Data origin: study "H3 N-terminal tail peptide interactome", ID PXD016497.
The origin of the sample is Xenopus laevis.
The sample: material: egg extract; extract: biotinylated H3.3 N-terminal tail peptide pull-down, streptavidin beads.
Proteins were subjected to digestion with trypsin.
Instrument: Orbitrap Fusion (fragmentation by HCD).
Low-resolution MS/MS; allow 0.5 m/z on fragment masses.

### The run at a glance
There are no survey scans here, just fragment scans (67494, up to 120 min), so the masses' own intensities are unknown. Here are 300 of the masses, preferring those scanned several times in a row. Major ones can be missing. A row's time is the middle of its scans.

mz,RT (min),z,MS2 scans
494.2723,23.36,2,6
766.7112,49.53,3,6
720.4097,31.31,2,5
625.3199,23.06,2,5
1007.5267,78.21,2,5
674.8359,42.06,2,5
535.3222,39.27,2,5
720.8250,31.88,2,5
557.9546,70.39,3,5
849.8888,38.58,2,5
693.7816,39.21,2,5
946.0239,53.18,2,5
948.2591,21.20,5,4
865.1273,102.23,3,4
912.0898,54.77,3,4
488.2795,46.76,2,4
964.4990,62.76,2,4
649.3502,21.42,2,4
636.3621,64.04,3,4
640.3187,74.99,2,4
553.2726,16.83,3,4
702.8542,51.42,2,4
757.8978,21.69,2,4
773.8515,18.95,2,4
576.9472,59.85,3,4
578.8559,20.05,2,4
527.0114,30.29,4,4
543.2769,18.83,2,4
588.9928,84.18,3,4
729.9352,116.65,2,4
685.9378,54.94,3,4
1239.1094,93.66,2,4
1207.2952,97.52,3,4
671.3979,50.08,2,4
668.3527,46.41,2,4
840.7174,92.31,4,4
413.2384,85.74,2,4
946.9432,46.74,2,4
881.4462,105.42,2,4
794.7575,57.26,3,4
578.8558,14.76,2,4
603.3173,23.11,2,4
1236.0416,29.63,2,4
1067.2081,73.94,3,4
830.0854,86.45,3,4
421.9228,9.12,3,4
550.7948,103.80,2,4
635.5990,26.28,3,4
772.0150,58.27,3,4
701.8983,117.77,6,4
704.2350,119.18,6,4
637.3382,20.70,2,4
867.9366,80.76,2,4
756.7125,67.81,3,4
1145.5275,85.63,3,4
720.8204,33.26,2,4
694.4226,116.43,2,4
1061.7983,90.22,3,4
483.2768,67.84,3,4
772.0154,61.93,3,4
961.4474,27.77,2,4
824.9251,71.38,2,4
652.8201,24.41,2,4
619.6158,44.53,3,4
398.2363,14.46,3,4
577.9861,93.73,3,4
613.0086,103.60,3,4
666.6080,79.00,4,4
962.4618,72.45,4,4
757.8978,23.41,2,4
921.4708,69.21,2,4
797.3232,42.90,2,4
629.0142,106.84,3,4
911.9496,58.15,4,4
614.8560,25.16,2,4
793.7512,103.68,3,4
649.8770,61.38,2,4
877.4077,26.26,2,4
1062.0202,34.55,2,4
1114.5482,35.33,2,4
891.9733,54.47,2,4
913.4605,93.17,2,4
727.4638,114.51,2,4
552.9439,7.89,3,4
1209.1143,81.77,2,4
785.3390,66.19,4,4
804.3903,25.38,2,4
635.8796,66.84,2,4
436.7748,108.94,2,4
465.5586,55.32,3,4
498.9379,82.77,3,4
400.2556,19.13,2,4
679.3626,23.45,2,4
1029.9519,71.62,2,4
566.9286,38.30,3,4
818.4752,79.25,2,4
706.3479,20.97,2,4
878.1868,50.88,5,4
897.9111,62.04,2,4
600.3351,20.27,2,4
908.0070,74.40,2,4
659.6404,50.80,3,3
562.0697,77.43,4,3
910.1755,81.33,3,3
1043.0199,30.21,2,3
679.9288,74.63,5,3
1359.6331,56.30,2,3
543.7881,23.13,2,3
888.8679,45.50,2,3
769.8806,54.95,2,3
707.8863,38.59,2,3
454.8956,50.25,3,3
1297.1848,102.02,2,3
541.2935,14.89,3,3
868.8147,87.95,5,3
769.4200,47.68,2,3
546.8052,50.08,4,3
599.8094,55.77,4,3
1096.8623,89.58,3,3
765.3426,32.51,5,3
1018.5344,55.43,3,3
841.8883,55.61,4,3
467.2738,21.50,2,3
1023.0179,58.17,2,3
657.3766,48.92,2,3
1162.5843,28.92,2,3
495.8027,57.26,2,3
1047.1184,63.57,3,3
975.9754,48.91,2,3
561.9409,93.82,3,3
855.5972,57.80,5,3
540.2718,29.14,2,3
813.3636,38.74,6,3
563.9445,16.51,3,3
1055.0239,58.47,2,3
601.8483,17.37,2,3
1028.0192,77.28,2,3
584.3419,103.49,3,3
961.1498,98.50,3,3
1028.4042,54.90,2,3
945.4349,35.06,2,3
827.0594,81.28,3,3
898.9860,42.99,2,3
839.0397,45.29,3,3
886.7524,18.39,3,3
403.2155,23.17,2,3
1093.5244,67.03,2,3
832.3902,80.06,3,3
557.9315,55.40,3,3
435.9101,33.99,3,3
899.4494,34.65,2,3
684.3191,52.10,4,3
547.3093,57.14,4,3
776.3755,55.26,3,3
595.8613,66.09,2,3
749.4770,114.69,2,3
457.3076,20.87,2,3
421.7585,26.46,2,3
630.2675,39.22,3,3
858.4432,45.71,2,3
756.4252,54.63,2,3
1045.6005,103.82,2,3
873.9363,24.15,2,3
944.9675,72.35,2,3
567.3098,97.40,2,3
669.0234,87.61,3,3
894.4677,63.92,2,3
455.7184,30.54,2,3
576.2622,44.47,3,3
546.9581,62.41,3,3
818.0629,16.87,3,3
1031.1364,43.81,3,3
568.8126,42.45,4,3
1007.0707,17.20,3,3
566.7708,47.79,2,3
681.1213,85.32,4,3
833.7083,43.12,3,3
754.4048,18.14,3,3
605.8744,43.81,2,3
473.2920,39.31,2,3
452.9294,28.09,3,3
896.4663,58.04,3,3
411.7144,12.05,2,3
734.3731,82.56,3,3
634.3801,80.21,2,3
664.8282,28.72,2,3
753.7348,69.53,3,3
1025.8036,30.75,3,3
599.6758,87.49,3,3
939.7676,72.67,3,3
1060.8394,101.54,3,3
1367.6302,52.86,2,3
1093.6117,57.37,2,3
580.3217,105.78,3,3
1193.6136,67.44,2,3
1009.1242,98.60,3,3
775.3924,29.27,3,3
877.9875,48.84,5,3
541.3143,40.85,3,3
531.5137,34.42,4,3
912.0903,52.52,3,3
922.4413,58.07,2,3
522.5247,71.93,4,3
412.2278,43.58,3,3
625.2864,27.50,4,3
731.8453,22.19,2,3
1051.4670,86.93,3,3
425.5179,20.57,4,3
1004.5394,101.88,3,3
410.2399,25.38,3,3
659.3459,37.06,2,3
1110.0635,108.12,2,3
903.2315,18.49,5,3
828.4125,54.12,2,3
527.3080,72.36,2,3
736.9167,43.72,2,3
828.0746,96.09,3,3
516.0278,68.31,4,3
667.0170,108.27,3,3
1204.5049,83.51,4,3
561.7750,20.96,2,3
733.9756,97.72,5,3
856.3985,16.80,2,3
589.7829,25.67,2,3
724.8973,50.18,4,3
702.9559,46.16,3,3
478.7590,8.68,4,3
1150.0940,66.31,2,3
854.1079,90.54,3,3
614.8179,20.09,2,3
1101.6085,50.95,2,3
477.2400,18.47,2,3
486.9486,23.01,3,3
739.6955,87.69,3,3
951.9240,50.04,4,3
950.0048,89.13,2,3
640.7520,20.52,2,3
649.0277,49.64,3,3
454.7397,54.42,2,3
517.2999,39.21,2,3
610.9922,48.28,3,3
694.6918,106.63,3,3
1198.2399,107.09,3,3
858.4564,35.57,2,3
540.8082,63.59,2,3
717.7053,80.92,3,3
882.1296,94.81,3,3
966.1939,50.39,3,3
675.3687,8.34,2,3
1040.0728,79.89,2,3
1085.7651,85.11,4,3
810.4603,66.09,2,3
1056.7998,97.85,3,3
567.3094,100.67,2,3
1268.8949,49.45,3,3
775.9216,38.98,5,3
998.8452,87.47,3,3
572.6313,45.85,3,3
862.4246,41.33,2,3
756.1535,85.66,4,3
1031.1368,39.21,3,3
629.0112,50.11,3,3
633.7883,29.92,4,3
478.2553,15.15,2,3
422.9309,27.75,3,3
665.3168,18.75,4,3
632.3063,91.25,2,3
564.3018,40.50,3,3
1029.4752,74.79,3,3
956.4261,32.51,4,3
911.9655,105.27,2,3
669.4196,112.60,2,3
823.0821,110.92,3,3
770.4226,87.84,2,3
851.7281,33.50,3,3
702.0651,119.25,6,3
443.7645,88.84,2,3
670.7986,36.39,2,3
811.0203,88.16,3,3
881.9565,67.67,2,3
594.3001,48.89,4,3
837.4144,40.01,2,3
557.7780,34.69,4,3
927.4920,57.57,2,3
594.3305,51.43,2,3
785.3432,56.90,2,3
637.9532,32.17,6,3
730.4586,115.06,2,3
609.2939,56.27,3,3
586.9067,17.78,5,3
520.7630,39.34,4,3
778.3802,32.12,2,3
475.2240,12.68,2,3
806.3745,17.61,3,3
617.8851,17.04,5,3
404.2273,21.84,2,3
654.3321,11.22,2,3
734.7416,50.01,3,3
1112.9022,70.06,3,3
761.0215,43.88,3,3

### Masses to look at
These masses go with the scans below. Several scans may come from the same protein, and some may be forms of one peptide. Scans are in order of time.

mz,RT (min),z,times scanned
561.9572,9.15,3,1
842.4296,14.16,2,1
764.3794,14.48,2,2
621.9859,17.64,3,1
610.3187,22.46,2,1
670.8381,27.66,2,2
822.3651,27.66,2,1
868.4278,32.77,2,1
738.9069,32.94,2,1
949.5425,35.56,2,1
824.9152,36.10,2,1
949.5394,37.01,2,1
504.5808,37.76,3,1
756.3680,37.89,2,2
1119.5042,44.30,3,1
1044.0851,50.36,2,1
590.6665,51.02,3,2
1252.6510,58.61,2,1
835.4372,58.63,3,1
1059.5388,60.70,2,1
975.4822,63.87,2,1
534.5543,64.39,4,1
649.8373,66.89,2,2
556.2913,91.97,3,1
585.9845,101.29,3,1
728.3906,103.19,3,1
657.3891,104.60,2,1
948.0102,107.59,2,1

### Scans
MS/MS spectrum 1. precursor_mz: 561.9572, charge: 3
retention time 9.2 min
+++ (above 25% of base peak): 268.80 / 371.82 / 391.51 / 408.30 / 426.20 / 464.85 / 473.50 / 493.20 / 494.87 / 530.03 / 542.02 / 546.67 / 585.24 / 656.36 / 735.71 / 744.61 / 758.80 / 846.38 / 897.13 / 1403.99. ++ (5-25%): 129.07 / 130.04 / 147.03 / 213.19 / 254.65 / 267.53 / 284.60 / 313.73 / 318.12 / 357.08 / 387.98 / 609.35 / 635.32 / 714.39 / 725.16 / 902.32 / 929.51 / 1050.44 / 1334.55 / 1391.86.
Top hit: RNHQVFSTEPNNLK - almost certain, 99%
From: Large ribosomal subunit protein eL28 (XELAEV_18035949mg, A0A974CGN8)
Peak annotations:
ion	m/z
a1 or y1-H2O	129.07
y1-NH3	130.04
y1	147.03
b4²⁺	268.80
b5²⁺	318.12
b3 or y7²⁺	408.30
b7-H2O²⁺	426.20
y5	585.24
b5	635.32
y6	714.39
y8	902.32

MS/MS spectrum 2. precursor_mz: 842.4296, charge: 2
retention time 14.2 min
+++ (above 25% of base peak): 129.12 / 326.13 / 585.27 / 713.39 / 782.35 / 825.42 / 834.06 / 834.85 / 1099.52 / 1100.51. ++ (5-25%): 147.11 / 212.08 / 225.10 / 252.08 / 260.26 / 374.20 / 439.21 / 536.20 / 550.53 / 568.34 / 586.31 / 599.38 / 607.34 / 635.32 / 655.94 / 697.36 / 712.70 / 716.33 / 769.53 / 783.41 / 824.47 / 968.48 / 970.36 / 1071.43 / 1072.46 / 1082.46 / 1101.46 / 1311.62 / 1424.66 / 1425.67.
Same neutral mass as scan 1, in a different charge state, but 5 min later. Shared peaks include that scan's b5, y1 and y5.
Top hit: RNHQVFSTEPNNLK - almost certain, 99%
From: Large ribosomal subunit protein eL28 (XELAEV_18035949mg, A0A974CGN8)
Peak annotations:
ion	m/z
a1	129.12
y1	147.11
y2	260.26
y3	374.20
b4	536.20
b9²⁺	550.53
y5-NH3	568.34
y5	585.27
y5 13C	586.31
a5	607.34
b5	635.32
b11²⁺	655.94
y6-NH3	697.36
b13²⁺	769.53
b6	782.35
b6 13C	783.41
b8	970.36
b9-NH3	1082.46
b9	1099.52
b9 13C	1100.51
b12	1424.66
b12 13C	1425.67

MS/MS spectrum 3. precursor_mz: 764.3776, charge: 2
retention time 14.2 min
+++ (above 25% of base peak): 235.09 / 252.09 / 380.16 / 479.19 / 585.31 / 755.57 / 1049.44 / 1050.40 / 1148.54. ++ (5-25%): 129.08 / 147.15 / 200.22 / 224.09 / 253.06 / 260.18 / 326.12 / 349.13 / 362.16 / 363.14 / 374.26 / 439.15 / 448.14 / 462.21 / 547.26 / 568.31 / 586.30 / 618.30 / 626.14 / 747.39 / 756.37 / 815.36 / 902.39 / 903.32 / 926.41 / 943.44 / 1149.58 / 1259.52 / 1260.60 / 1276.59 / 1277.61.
Against scan 2, this peptide measures about 156.10 Da lighter. Recurring here: scan 2's y1, y2, y3 and y5. Moved by the same mass: that scan's b4 to 380.16 (b3 here), b5 to 479.19 (b4 here), b6 to 626.14 (b5 here), b9 to 943.44 (b8 here).
Top hit: NHQVFSTEPNNLK - almost certain, 99%
From: Large ribosomal subunit protein eL28 (XELAEV_18035949mg, A0A974CGN8)
Peak annotations:
ion	m/z
y1-H2O	129.08
y1	147.15
a2	224.09
b2-NH3	235.09
b2	252.09
y2	260.18
b3-H2O	362.16
b3-NH3	363.14
y3	374.26
b3	380.16
b4-NH3	462.21
b4	479.19
y5-NH3	568.31
y5	585.31
y5 13C	586.30
b5	626.14
precursor-H2O²⁺	755.57
y7	815.36
y8	902.39
y8 13C	903.32
b8-NH3	926.41
b8	943.44
y9	1049.44
y9 13C	1050.40
y10	1148.54
y10 13C	1149.58
y11-NH3	1259.52
y11-NH3 13C	1260.60
y11	1276.59
y11 13C	1277.61

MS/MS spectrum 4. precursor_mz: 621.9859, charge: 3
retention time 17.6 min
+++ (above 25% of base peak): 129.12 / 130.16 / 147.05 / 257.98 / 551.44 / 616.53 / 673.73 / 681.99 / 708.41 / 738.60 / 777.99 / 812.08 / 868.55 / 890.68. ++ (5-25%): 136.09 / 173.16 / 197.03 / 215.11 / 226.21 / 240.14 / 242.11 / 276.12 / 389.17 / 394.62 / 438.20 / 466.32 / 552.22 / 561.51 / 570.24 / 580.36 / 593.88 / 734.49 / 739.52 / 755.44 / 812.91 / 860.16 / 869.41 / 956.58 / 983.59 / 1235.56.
Top hit: KLNYEDGREEQLLEK - almost certain, 99%
From: Structural maintenance of chromosomes protein 2 (smc2, P50533)
Peak annotations:
ion	m/z
y1-H2O	129.12
imm(Y)	136.09
y1	147.05
b2	242.11
y2	276.12
y3	389.17
y9²⁺	551.44
b11²⁺	681.99
b12²⁺	738.60
y13²⁺	812.08
y14²⁺	868.55

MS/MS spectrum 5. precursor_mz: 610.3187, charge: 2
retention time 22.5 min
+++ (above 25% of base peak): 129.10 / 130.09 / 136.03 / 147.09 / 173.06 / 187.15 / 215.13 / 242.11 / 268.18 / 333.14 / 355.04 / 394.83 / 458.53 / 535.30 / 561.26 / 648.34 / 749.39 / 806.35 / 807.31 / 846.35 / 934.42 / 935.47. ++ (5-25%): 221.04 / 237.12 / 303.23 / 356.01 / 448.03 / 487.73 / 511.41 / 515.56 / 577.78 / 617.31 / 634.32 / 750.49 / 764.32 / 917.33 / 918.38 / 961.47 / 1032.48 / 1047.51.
Top hit: ATLQGTSLDTGR - almost certain, 99%
From: Diphthine--ammonia ligase (dph6.L, A0A8J1LEW0)
Peak annotations:
ion	m/z
b2	173.06
y2-NH3	215.13
b3-H2O	268.18
y3	333.14
y8-H2O²⁺	394.83
y5	561.26
y6	648.34
y7	749.39
y8	806.35
y8 13C	807.31
y9-NH3	917.33
y9	934.42
y10	1047.51

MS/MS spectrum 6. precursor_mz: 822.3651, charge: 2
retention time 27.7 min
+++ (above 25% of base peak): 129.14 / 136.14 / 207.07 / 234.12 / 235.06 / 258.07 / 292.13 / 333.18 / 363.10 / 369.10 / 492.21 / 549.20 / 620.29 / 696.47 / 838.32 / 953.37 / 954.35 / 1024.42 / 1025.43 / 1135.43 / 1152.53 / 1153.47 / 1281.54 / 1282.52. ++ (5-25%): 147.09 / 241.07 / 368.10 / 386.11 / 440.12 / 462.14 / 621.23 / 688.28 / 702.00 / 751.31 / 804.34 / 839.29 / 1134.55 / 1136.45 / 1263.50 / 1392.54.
Top hit: AYQEQADSMASEVSK - almost certain, 99%
From: Structural maintenance of chromosomes protein 2 (smc2, P50533)
Peak annotations:
ion	m/z
y1-H2O	129.14
imm(Y)	136.14
y1	147.09
a2	207.07
y2	234.12
y3	333.18
b3	363.10
y4	462.14
b4	492.21
y5	549.20
y6	620.29
y6 13C	621.23
y7	751.31
y8	838.32
y8 13C	839.29
y9	953.37
y9 13C	954.35
y10	1024.42
y10 13C	1025.43
y11-H2O	1134.55
y11-NH3	1135.43
y11-NH3 13C	1136.45
y11	1152.53
y11 13C	1153.47
y12-H2O	1263.50
y12	1281.54
y12 13C	1282.52
b13-H2O or y13-NH3	1392.54

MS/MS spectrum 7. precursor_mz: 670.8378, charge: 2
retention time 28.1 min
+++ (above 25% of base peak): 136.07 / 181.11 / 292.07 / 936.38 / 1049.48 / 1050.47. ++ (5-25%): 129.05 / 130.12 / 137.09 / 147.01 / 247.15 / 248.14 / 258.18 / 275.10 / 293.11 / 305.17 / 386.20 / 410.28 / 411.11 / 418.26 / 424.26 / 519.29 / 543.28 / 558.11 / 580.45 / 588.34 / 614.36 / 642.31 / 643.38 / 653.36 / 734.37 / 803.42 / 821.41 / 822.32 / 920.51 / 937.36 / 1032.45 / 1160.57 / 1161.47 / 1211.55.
Top hit: YQLDSNTTISAK - almost certain, 99%
From: Non-selective voltage-gated ion channel VDAC3 (vdac3.L, A0A8J0URE2)
Peak annotations:
ion	m/z
y1-H2O	129.05
y1	147.01
b2-NH3	275.10
b2	292.07
y3	305.17
y8²⁺	411.11
y4	418.26
y5	519.29
y11-H2O²⁺	580.45
y7	734.37
y8-H2O	803.42
y8	821.41
b7	822.32
y9	936.38
y9 13C	937.36
y10-NH3	1032.45
y10	1049.48
y10 13C	1050.47
y11-NH3	1160.57

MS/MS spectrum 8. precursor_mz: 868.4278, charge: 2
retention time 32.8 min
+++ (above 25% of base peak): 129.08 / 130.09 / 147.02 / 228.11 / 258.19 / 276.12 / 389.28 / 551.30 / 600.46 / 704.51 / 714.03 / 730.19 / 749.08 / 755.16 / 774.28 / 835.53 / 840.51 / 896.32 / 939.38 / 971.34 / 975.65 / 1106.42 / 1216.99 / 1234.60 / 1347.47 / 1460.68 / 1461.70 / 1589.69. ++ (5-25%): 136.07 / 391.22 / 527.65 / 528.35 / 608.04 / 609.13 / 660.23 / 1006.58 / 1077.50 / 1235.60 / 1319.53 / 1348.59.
Against scan 4, this peptide measures about 128.09 Da lighter. Shared peaks include scan 4's y1, y2, y3 and y9²⁺.
Top hit: LNYEDGREEQLLEK - almost certain, 99%
From: Structural maintenance of chromosomes protein 2 (smc2, P50533)
Peak annotations:
ion	m/z
y1-H2O	129.08
imm(Y)	136.07
y1	147.02
b2	228.11
y2	276.12
y3	389.28
b3	391.22
y9²⁺	551.30
y12²⁺	755.16
b9	1106.42
b10	1234.60
b10 13C	1235.60
a11	1319.53
b11	1347.47
b11 13C	1348.59
b12	1460.68
b12 13C	1461.70
b13	1589.69

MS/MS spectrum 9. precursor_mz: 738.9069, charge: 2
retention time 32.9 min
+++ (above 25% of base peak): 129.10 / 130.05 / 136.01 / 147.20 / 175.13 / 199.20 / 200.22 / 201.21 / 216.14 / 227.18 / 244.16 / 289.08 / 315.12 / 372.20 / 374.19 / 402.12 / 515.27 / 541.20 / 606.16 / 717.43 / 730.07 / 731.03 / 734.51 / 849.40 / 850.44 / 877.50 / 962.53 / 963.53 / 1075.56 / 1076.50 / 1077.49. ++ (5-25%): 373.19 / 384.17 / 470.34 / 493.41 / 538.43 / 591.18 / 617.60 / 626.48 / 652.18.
Top hit: SSNILLDQAYKPK - almost certain, 99%
From: Interleukin-1 receptor-associated kinase 1 isoform X1 (irak1.L, A0A8J0U7L3)
Peak annotations:
ion	m/z
y1-H2O	129.10
imm(Y)	136.01
y1	147.20
b2	175.13
y2	244.16
b3	289.08
y3	372.20
a4	374.19
b4-H2O	384.17
b4	402.12
b5	515.27
y9²⁺	538.43
y11²⁺	652.18
precursor-H2O²⁺	730.07
y6	734.51
y7	849.40
y7 13C	850.44
y8	962.53
y8 13C	963.53
y9	1075.56
y9 13C	1076.50

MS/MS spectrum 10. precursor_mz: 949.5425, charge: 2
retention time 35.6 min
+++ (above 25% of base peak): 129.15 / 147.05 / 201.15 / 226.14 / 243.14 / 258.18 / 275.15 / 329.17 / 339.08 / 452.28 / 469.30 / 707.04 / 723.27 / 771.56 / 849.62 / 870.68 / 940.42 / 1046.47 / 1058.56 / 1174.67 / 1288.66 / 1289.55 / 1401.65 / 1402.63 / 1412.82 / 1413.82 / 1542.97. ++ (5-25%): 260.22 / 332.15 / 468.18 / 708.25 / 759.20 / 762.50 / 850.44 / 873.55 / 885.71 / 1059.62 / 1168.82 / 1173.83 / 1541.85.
Top hit: TVGVEPAADGKGVIVVMKK - almost certain, 99%
From: Large ribosomal subunit protein eL28 (XELAEV_18035949mg, A0A974CGN8)
Peak annotations:
ion	m/z
y1-H2O	129.15
y1	147.05
b2	201.15
b3	258.18
y2	275.15
a4	329.17
b4-H2O	339.08
b5-H2O	468.18
y14²⁺	707.04
y15-H2O²⁺	762.50
y15²⁺	771.56
y17²⁺	849.62
y8	873.55
precursor-H2O²⁺	940.42
y10	1058.56
y10 13C	1059.62
y11	1173.83
y14	1412.82
y14 13C	1413.82
y15	1541.85
y15 13C	1542.97

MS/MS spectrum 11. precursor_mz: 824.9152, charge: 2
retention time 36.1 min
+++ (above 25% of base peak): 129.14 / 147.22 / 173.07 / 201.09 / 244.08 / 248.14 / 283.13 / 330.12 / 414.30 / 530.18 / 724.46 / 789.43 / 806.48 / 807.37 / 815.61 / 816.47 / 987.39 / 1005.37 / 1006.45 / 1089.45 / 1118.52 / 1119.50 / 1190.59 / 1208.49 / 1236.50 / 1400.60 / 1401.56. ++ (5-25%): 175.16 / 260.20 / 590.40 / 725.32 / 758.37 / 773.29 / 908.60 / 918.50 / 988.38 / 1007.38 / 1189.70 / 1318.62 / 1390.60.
Top hit: SLEEALSEAQRADTK picked at isotope +1 - almost certain, 99%
From: Structural maintenance of chromosomes protein 2 (smc2, P50533)
Peak annotations:
ion	m/z
y1-H2O	129.14
y1	147.22
a2	173.07
b2	201.09
y2	248.14
b3	330.12
b5	530.18
y5	590.40
y13²⁺	724.46
y7	789.43
precursor-H2O²⁺	815.61
y8	918.50
y9	1005.37
y9 13C	1006.45
y10	1118.52
y11	1189.70
y12	1318.62
b13	1400.60
b13 13C	1401.56

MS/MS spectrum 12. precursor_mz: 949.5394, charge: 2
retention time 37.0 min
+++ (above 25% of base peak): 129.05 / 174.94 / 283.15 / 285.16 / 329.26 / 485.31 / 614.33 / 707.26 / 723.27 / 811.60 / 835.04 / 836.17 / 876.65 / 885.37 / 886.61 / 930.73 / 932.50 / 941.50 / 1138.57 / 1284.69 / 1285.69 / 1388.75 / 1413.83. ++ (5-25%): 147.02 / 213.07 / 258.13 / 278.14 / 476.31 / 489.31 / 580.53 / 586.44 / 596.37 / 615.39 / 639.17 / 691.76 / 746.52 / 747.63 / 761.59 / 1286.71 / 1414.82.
Top hit: KTVGVEPAADGKGVIVVMK - almost certain, 99%
From: Large ribosomal subunit protein eL28 (XELAEV_18035949mg, A0A974CGN8)
Peak annotations:
ion	m/z
y1-H2O	129.05
y1	147.02
b2-NH3	213.07
y2	278.14
b3	329.26
y4	476.31
b5	485.31
a6	586.44
b6-H2O	596.37
b6	614.33
b6 13C	615.39
y14²⁺	707.26
b16²⁺	761.59
y17²⁺	835.04
b18²⁺ or y18-H2O²⁺	876.65
y18²⁺	885.37
y9	930.73
precursor-NH3²⁺	941.50
y13	1284.69
y14	1413.83
y14 13C	1414.82

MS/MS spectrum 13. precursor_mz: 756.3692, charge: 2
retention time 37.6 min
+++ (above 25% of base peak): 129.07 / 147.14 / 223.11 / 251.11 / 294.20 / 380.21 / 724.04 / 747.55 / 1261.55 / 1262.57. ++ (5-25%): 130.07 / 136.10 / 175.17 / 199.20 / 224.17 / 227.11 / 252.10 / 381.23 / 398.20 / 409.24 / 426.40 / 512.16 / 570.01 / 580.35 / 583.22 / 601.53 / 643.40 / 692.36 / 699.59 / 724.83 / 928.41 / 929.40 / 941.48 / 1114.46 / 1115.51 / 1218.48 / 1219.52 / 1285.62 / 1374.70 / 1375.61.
Top hit: HLFGQANTAYDFK - almost certain, 99%
From: Structural maintenance of chromosomes protein 2 (smc2, P50533)
Peak annotations:
ion	m/z
y1-H2O	129.07
imm(Y)	136.10
y1	147.14
a2	223.11
b2	251.11
y2	294.20
b3-H2O	380.21
b3-H2O 13C	381.23
b3	398.20
y3	409.24
b5	583.22
y5	643.40
precursor-H2O²⁺	747.55
y8	929.40
y10	1114.46
b11	1218.48
y11	1261.55
y12	1374.70
y12 13C	1375.61

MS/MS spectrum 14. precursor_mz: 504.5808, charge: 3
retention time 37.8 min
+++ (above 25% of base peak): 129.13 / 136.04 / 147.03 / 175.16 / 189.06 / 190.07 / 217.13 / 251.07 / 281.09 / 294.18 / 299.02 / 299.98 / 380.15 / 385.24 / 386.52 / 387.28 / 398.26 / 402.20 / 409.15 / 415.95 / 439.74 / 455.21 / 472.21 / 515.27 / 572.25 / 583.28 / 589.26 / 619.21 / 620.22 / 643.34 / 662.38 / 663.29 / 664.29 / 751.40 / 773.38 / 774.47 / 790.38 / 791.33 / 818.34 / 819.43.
Same neutral mass as scan 13, in a different charge state and at about the same time. Recurring here: scan 13's b2, b3, b5, y1, y2, y3 and y5.
Top hit: HLFGQANTAYDFK - almost certain, 99%
From: Structural maintenance of chromosomes protein 2 (smc2, P50533)
Peak annotations:
ion	m/z
imm(Y)	136.04
y1	147.03
b2	251.07
y2	294.18
b3	398.26
y3	409.15
b4	455.21
y4	572.25
b5	583.28
y5	643.34

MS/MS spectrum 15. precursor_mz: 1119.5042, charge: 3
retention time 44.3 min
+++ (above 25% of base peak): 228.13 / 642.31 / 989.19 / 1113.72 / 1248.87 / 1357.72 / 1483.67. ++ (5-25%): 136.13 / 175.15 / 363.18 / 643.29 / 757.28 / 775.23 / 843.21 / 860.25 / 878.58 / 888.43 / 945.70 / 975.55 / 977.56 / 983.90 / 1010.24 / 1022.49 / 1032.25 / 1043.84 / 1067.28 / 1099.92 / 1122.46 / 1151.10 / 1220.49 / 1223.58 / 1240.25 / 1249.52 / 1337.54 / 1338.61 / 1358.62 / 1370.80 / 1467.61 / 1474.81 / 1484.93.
Top hit: AGVYPEKDQREEEETQEN[+0.9840]TFSMDPQLER - more likely than not, 70%; or AGVYPEKDQ[+0.9840]REEEETQENTFSMDPQLER - less likely, 15%; or AGVYPEKDQREEEETQ[+0.9840]ENTFSMDPQLER - less likely, 10%
From: Dynamin-2 (dnm2.L, A0A8J1MG81)
Peak annotations under the best match:
ion	m/z
imm(Y)	136.13
y1	175.15
b3	228.13
a4	363.18
y5	642.31
y5 13C	643.29
y6	757.28
b8	860.25
y7	888.43
b16²⁺	945.70
y8	975.55
b17²⁺	1010.24
y25³⁺	1043.84
b18²⁺	1067.28
precursor-H2O³⁺	1113.72
y9	1122.46
y10	1223.58
y20-H2O²⁺	1240.25
y20²⁺	1248.87
y11	1338.61
y22²⁺	1370.80
y12	1467.61
y24-H2O²⁺	1474.81
y24²⁺	1483.67

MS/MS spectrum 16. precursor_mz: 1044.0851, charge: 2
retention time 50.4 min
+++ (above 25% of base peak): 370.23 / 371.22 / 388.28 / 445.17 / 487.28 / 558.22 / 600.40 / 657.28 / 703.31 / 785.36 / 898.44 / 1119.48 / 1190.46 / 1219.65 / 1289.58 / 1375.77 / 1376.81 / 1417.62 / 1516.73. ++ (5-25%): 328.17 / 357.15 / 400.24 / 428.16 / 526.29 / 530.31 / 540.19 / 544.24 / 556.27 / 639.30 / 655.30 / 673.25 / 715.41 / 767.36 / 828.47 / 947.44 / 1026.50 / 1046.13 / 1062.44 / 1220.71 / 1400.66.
Top hit: VNNASLIGVGYTQTLRPGVK - highly likely, 90%
From: Non-selective voltage-gated ion channel VDAC3 (vdac3.L, A0A8J0URE2)
Peak annotations:
ion	m/z
b3	328.17
a4	371.22
y4	400.24
y5	556.27
y8	898.44
y11	1219.65
y11 13C	1220.71
y13	1375.77
b14-H2O	1400.66

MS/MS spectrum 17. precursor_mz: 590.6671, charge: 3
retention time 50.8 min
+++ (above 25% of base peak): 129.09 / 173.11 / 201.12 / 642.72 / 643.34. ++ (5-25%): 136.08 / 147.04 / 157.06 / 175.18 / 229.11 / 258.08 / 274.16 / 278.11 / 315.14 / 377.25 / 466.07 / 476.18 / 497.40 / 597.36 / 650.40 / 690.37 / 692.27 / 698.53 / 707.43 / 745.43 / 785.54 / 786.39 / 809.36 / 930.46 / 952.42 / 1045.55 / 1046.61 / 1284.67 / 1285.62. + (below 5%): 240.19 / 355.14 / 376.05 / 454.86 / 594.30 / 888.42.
Against scan 12, this peptide measures about 128.08 Da lighter. Shared peaks include that scan's y1, y2, y4, y9, y13 and y14²⁺. Shifted by that mass: scan 12's b3 to 201.12 (b2 here).
Top hit: TVGVEPAADGKGVIVVMK - almost certain, 99%
From: Large ribosomal subunit protein eL28 (XELAEV_18035949mg, A0A974CGN8)
Peak annotations:
ion	m/z
y1-H2O	129.09
y1	147.04
a2	173.11
b2	201.12
b3-H2O	240.19
b3	258.08
y2	278.11
y3	377.25
y4	476.18
y12²⁺	594.30
y13²⁺	643.34
y14-H2O²⁺	698.53
y14²⁺	707.43
y7	745.43
y16²⁺	785.54
y9	930.46
y10	1045.55
y13	1284.67
y13 13C	1285.62

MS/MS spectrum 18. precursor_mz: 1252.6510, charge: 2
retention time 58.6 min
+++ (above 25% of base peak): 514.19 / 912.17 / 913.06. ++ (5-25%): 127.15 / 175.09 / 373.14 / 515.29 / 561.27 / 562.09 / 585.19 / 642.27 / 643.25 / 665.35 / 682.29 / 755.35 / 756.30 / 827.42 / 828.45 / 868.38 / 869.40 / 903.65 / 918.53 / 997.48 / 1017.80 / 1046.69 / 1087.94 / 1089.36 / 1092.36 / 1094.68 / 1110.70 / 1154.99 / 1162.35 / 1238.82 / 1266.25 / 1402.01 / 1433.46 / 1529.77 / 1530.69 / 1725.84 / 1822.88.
Top hit: VSVQGPNPPVQYQNQLLQPNQR - almost certain, 99%
From: Interleukin-1 receptor-associated kinase 1 isoform X1 (irak1.L, A0A8J0U7L3)
Peak annotations:
ion	m/z
y1	175.09
y4	514.19
y4 13C	515.29
y5	642.27
y5 13C	643.25
b7-NH3	665.35
b7	682.29
y6	755.35
y7	868.38
y15²⁺	912.17
y17²⁺	1017.80
y12	1529.77
y14	1725.84
y15	1822.88

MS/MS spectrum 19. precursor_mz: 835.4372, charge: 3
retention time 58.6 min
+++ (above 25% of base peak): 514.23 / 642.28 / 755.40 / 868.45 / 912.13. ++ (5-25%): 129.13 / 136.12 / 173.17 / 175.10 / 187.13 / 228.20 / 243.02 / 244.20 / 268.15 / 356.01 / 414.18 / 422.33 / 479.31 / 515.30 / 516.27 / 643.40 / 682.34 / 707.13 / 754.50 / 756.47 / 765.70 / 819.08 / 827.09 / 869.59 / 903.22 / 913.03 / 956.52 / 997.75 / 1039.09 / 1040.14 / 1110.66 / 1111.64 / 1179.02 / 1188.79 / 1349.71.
The same neutral mass as scan 18, at another charge and at about the same time. Recurring here: scan 18's b7, y1, y4, y5, y6, y7 and y15²⁺.
Top hit: VSVQGPNPPVQYQNQLLQPNQR - highly likely, 90%
From: Interleukin-1 receptor-associated kinase 1 isoform X1 (irak1.L, A0A8J0U7L3)
Peak annotations:
ion	m/z
imm(Y)	136.12
y1	175.10
b2	187.13
b3-H2O	268.15
b4	414.18
y4	514.23
y4 13C	515.30
y5	642.28
y5 13C	643.40
b7	682.34
y6	755.40
y6 13C	756.47
y12²⁺	765.70
b15²⁺	819.08
y7	868.45
y7 13C	869.59
y15²⁺	912.13
y9	1110.66
y9 13C	1111.64

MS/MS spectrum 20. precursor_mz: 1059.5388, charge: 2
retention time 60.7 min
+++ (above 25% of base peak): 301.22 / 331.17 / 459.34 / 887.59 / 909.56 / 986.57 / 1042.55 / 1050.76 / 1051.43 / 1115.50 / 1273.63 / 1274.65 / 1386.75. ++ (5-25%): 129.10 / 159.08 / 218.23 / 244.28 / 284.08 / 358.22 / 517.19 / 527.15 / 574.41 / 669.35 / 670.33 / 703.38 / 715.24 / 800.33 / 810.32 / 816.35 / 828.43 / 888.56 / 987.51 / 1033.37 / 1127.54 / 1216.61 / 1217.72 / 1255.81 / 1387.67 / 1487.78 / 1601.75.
Top hit: WNTDNTLGTEVALEDKLAK - almost certain, 99%
From: Non-selective voltage-gated ion channel VDAC3 (vdac3.L, A0A8J0URE2)
Peak annotations:
ion	m/z
y1-H2O	129.10
y2	218.23
b2-NH3	284.08
b2	301.22
y3	331.17
y4	459.34
b4	517.19
y5	574.41
y6	703.38
b6-NH3	715.24
y7	816.35
b7-NH3	828.43
y8	887.59
y8 13C	888.56
y17²⁺	909.56
y9	986.57
y9 13C	987.51
precursor-H2O²⁺	1050.76
precursor-NH3²⁺	1051.43
y10	1115.50
y11	1216.61
y11 13C	1217.72
y12	1273.63
y12 13C	1274.65
y13	1386.75
y13 13C	1387.67
y14	1487.78
y15	1601.75

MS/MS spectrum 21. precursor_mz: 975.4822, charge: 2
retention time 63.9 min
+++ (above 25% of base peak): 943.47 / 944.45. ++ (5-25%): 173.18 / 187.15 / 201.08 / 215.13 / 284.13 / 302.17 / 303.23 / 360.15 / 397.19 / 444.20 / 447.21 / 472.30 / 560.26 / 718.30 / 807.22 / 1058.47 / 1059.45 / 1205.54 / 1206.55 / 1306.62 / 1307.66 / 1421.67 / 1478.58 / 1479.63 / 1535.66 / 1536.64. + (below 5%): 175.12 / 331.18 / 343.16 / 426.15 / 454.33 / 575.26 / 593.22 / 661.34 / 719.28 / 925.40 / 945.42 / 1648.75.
Top hit: TVTLGGDTFDPQGTLSGGAR - almost certain, 99%
From: Structural maintenance of chromosomes protein 2 (smc2, P50533)
Peak annotations:
ion	m/z
a2	173.18
y1	175.12
b2	201.08
b3-H2O	284.13
b3	302.17
y4-NH3	343.16
y4	360.15
b4-H2O	397.19
a5	444.20
y5	447.21
b5-H2O	454.33
y6	560.26
y7	661.34
y8	718.30
y8 13C	719.28
y10-H2O	925.40
y10	943.47
y10 13C	944.45
y11	1058.47
y11 13C	1059.45
y12	1205.54
y12 13C	1206.55
y13	1306.62
y13 13C	1307.66
y14	1421.67
y15	1478.58
y15 13C	1479.63
y16	1535.66
y16 13C	1536.64
y17	1648.75

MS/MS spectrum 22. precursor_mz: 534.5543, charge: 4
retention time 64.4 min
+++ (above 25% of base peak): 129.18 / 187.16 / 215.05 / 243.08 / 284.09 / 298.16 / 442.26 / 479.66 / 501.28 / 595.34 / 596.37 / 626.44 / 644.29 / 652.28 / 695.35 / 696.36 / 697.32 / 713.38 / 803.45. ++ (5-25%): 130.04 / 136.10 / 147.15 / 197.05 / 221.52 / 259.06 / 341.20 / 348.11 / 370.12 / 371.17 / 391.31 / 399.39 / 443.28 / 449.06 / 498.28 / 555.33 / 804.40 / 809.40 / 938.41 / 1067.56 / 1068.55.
Top hit: LKEIQTILEEEITPTIHK - almost certain, 98%
From: Structural maintenance of chromosomes protein 2 (smc2, P50533)
Peak annotations:
ion	m/z
y1	147.15
b4²⁺	243.08
y2	284.09
y5²⁺	298.16
b3	371.17
y4	498.28
y5	595.34
b6-H2O	695.35
y6	696.36
y6 13C	697.32
b6	713.38
y7 or b7-NH3	809.40
y8	938.41
y9	1067.56
b9	1068.55

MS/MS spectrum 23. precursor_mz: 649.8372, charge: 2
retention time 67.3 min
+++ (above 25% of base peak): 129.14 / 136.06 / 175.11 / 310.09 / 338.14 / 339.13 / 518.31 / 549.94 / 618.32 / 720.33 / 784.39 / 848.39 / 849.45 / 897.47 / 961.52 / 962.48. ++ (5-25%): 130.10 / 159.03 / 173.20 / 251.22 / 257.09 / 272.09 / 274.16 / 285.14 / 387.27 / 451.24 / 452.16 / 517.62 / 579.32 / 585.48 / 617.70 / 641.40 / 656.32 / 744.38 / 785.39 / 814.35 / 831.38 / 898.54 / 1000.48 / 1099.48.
Top hit: [+42.0106]-SAHLQWM[+15.9949]IVR - highly likely, 95%
From: Large ribosomal subunit protein eL28 (XELAEV_18035949mg, A0A974CGN8)
Peak annotations:
ion	m/z
imm(W)	159.03
a2	173.20
y1	175.11
y2-NH3	257.09
y2	274.16
a3	310.09
b3	338.14
y3	387.27
b4	451.24
y8²⁺	549.94
b5	579.32
y9²⁺	585.48
y5	720.33
y6-NH3	831.38
y6	848.39
y6 13C	849.45
y7	961.52

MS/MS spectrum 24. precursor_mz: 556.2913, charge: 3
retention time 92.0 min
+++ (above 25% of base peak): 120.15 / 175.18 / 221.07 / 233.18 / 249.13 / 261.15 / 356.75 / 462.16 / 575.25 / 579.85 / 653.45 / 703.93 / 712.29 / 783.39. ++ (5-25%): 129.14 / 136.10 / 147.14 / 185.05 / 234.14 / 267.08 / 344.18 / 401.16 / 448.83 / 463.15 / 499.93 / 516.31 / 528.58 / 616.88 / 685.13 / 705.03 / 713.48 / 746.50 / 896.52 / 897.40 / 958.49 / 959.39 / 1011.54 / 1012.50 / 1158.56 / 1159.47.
Top hit: FLTFFDLAHISAER - almost certain, 99%
From: Genetic suppressor element 1 isoform X1 (gse1.L, A0A8J0UVX6)
Peak annotations:
ion	m/z
imm(F)	120.15
y1	175.18
a2	233.18
b2	261.15
b3-H2O	344.18
y6²⁺	356.75
y8²⁺	448.83
y4	462.16
y4 13C	463.15
y5	575.25
y10²⁺	579.85
y11²⁺	653.45
y12²⁺	703.93
y6	712.29
y6 13C	713.48
y7	783.39
y8	896.52
y8 13C	897.40
y9	1011.54
y9 13C	1012.50
y10	1158.56
y10 13C	1159.47

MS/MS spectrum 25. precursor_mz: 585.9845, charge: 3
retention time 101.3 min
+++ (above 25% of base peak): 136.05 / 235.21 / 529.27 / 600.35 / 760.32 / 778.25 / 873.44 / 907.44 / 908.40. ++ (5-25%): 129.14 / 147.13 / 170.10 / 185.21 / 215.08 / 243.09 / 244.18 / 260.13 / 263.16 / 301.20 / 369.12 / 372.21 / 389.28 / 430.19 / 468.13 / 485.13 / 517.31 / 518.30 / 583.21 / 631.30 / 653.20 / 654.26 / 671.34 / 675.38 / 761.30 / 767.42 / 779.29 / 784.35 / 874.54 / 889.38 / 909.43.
Top hit: QQEVDALVLELEELK - almost certain, 99%
From: Structural maintenance of chromosomes protein 2 (smc2, P50533)
Peak annotations:
ion	m/z
y1-H2O or b2²⁺	129.14
y1	147.13
y2-NH3 or b4²⁺	243.09
y2	260.13
b3-NH3	369.12
y3-NH3	372.21
y3	389.28
b4-NH3	468.13
b4	485.13
b5-NH3	583.21
b5	600.35
y5	631.30
b6-H2O	653.20
b6	671.34
b12-H2O²⁺	675.38
y6	760.32
y6 13C	761.30
b7	784.35
y7	873.44
y7 13C	874.54

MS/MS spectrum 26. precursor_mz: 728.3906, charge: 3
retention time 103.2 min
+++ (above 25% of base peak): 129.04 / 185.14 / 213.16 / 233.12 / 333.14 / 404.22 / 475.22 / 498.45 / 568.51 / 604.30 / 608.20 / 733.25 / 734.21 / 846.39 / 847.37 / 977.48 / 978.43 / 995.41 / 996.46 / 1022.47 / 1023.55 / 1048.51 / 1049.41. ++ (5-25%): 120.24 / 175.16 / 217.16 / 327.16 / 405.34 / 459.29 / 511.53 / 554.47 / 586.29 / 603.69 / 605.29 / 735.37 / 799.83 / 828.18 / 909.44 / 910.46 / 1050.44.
Top hit: VLNMKPPEILAMIEEAAGTR - almost certain, 99%
From: Structural maintenance of chromosomes protein 2 (smc2, P50533)
Peak annotations:
ion	m/z
y1	175.16
a2	185.14
b2	213.16
b3	327.16
y3	333.14
y4	404.22
y5	475.22
b10²⁺	568.51
b5	586.29
b11²⁺	603.69
y6	604.30
y6 13C	605.29
y7	733.25
y7 13C	734.21
y15²⁺	799.83
y8	846.39
y8 13C	847.37
b8	909.44
y9	977.48
y9 13C	978.43
b9	1022.47
b9 13C	1023.55
y10	1048.51

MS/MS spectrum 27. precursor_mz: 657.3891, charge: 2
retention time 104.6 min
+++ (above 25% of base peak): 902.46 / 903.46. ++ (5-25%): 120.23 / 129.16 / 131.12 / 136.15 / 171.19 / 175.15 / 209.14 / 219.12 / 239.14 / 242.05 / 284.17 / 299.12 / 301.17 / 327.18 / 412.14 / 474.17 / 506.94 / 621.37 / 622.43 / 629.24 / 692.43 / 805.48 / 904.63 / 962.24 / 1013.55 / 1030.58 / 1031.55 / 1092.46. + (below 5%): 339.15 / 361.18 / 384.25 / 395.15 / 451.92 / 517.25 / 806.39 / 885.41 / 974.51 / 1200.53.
Top hit: LGLQPLAFLWR - almost certain, 99%
From: Diphthine--ammonia ligase (dph6.L, A0A8J1LEW0)
Peak annotations:
ion	m/z
imm(F)	120.23
b2	171.19
y1	175.15
b3	284.17
y2	361.18
a4	384.25
b4-NH3	395.15
b4	412.14
y7²⁺	451.92
y3	474.17
y4	621.37
b6	622.43
y5	692.43
y6	805.48
y6 13C	806.39
y7-NH3	885.41
y7	902.46
y7 13C	903.46
y8-NH3	1013.55
y8	1030.58

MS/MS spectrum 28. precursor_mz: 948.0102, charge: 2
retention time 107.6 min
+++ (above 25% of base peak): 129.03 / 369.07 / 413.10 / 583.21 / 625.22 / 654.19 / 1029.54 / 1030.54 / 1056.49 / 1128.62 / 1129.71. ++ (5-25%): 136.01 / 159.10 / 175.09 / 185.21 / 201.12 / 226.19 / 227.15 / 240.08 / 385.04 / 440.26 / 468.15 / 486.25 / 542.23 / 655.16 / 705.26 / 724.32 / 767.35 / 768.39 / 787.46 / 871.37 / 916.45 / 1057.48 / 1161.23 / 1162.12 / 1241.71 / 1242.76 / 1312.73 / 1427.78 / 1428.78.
Top hit: [-17.0265]-QQEVDALVLELEELKR - almost certain, 99%
From: Structural maintenance of chromosomes protein 2 (smc2, P50533)
Peak annotations:
ion	m/z
y1	175.09
b2	240.08
b3	369.07
a4	440.26
b4	468.15
b5	583.21
b6	654.19
b6 13C	655.16
b7	767.35
y6	787.46
y7	916.45
y8	1029.54
y8 13C	1030.54
y9	1128.62
y9 13C	1129.71
y10	1241.71
y10 13C	1242.76
y11	1312.73
y12	1427.78

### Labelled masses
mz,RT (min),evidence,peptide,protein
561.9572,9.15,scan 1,RNHQVFSTEPNNLK,Large ribosomal subunit protein eL28 (A0A974CGN8)
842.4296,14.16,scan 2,RNHQVFSTEPNNLK,Large ribosomal subunit protein eL28 (A0A974CGN8)
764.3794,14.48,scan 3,NHQVFSTEPNNLK,Large ribosomal subunit protein eL28 (A0A974CGN8)
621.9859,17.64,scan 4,KLNYEDGREEQLLEK,smc2
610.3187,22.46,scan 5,ATLQGTSLDTGR,dph6.L
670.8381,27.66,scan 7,YQLDSNTTISAK,vdac3.L
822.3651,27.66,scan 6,AYQEQADSMASEVSK,smc2
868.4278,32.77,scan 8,LNYEDGREEQLLEK,smc2
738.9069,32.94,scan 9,SSNILLDQAYKPK,irak1.L
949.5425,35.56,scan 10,TVGVEPAADGKGVIVVMKK,Large ribosomal subunit protein eL28 (A0A974CGN8)
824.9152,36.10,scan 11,SLEEALSEAQRADTK picked at isotope +1,smc2
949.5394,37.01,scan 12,KTVGVEPAADGKGVIVVMK,Large ribosomal subunit protein eL28 (A0A974CGN8)
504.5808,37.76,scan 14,HLFGQANTAYDFK,smc2
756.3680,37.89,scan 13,HLFGQANTAYDFK,smc2
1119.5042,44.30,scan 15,AGVYPEKDQREEEETQEN[+0.9840]TFSMDPQLER (site uncertain),dnm2.L
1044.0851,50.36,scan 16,VNNASLIGVGYTQTLRPGVK,vdac3.L
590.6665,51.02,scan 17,TVGVEPAADGKGVIVVMK,Large ribosomal subunit protein eL28 (A0A974CGN8)
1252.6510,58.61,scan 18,VSVQGPNPPVQYQNQLLQPNQR,irak1.L
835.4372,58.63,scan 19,VSVQGPNPPVQYQNQLLQPNQR,irak1.L
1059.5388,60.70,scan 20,WNTDNTLGTEVALEDKLAK,vdac3.L
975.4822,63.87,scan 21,TVTLGGDTFDPQGTLSGGAR,smc2
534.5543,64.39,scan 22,LKEIQTILEEEITPTIHK,smc2
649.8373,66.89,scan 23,[+42.0106]-SAHLQWM[+15.9949]IVR,Large ribosomal subunit protein eL28 (A0A974CGN8)
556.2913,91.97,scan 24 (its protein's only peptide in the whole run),FLTFFDLAHISAER,gse1.L (rests on one peptide)
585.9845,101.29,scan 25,QQEVDALVLELEELK,smc2
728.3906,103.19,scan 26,VLNMKPPEILAMIEEAAGTR,smc2
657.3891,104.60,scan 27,LGLQPLAFLWR,dph6.L
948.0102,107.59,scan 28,[-17.0265]-QQEVDALVLELEELKR,smc2

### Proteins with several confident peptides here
- Scans 1, 2, 3, 10, 12, 17 and 23: 6 peptides of Large ribosomal subunit protein eL28 (XELAEV_18035949mg, A0A974CGN8). These scans cover residues 34-43, 52-65 and 79-98 of its 169 residues.
- Scans 4, 6, 8, 11, 13, 14, 21, 22, 25, 26 and 28: 10 peptides of Structural maintenance of chromosomes protein 2 (smc2, P50533). These scans cover residues 153-172, 192-209, 298-312, 468-482, 650-669, 817-832, 850-864 and 947-959 of its 1203 residues.
- Scans 5 and 27: 2 peptides of Diphthine--ammonia ligase (dph6.L, A0A8J1LEW0). These scans cover residues 82-93 and 143-153 of its 697 residues.
- Scans 7, 16 and 20: 3 peptides of Non-selective voltage-gated ion channel VDAC3 (vdac3.L, A0A8J0URE2). These scans cover residues 91-109 and 241-272 of its 299 residues.
- Scans 9, 18 and 19: 2 peptides of Interleukin-1 receptor-associated kinase 1 isoform X1 (irak1.L, A0A8J0U7L3). These scans cover residues 356-368 and 671-692 of its 769 residues.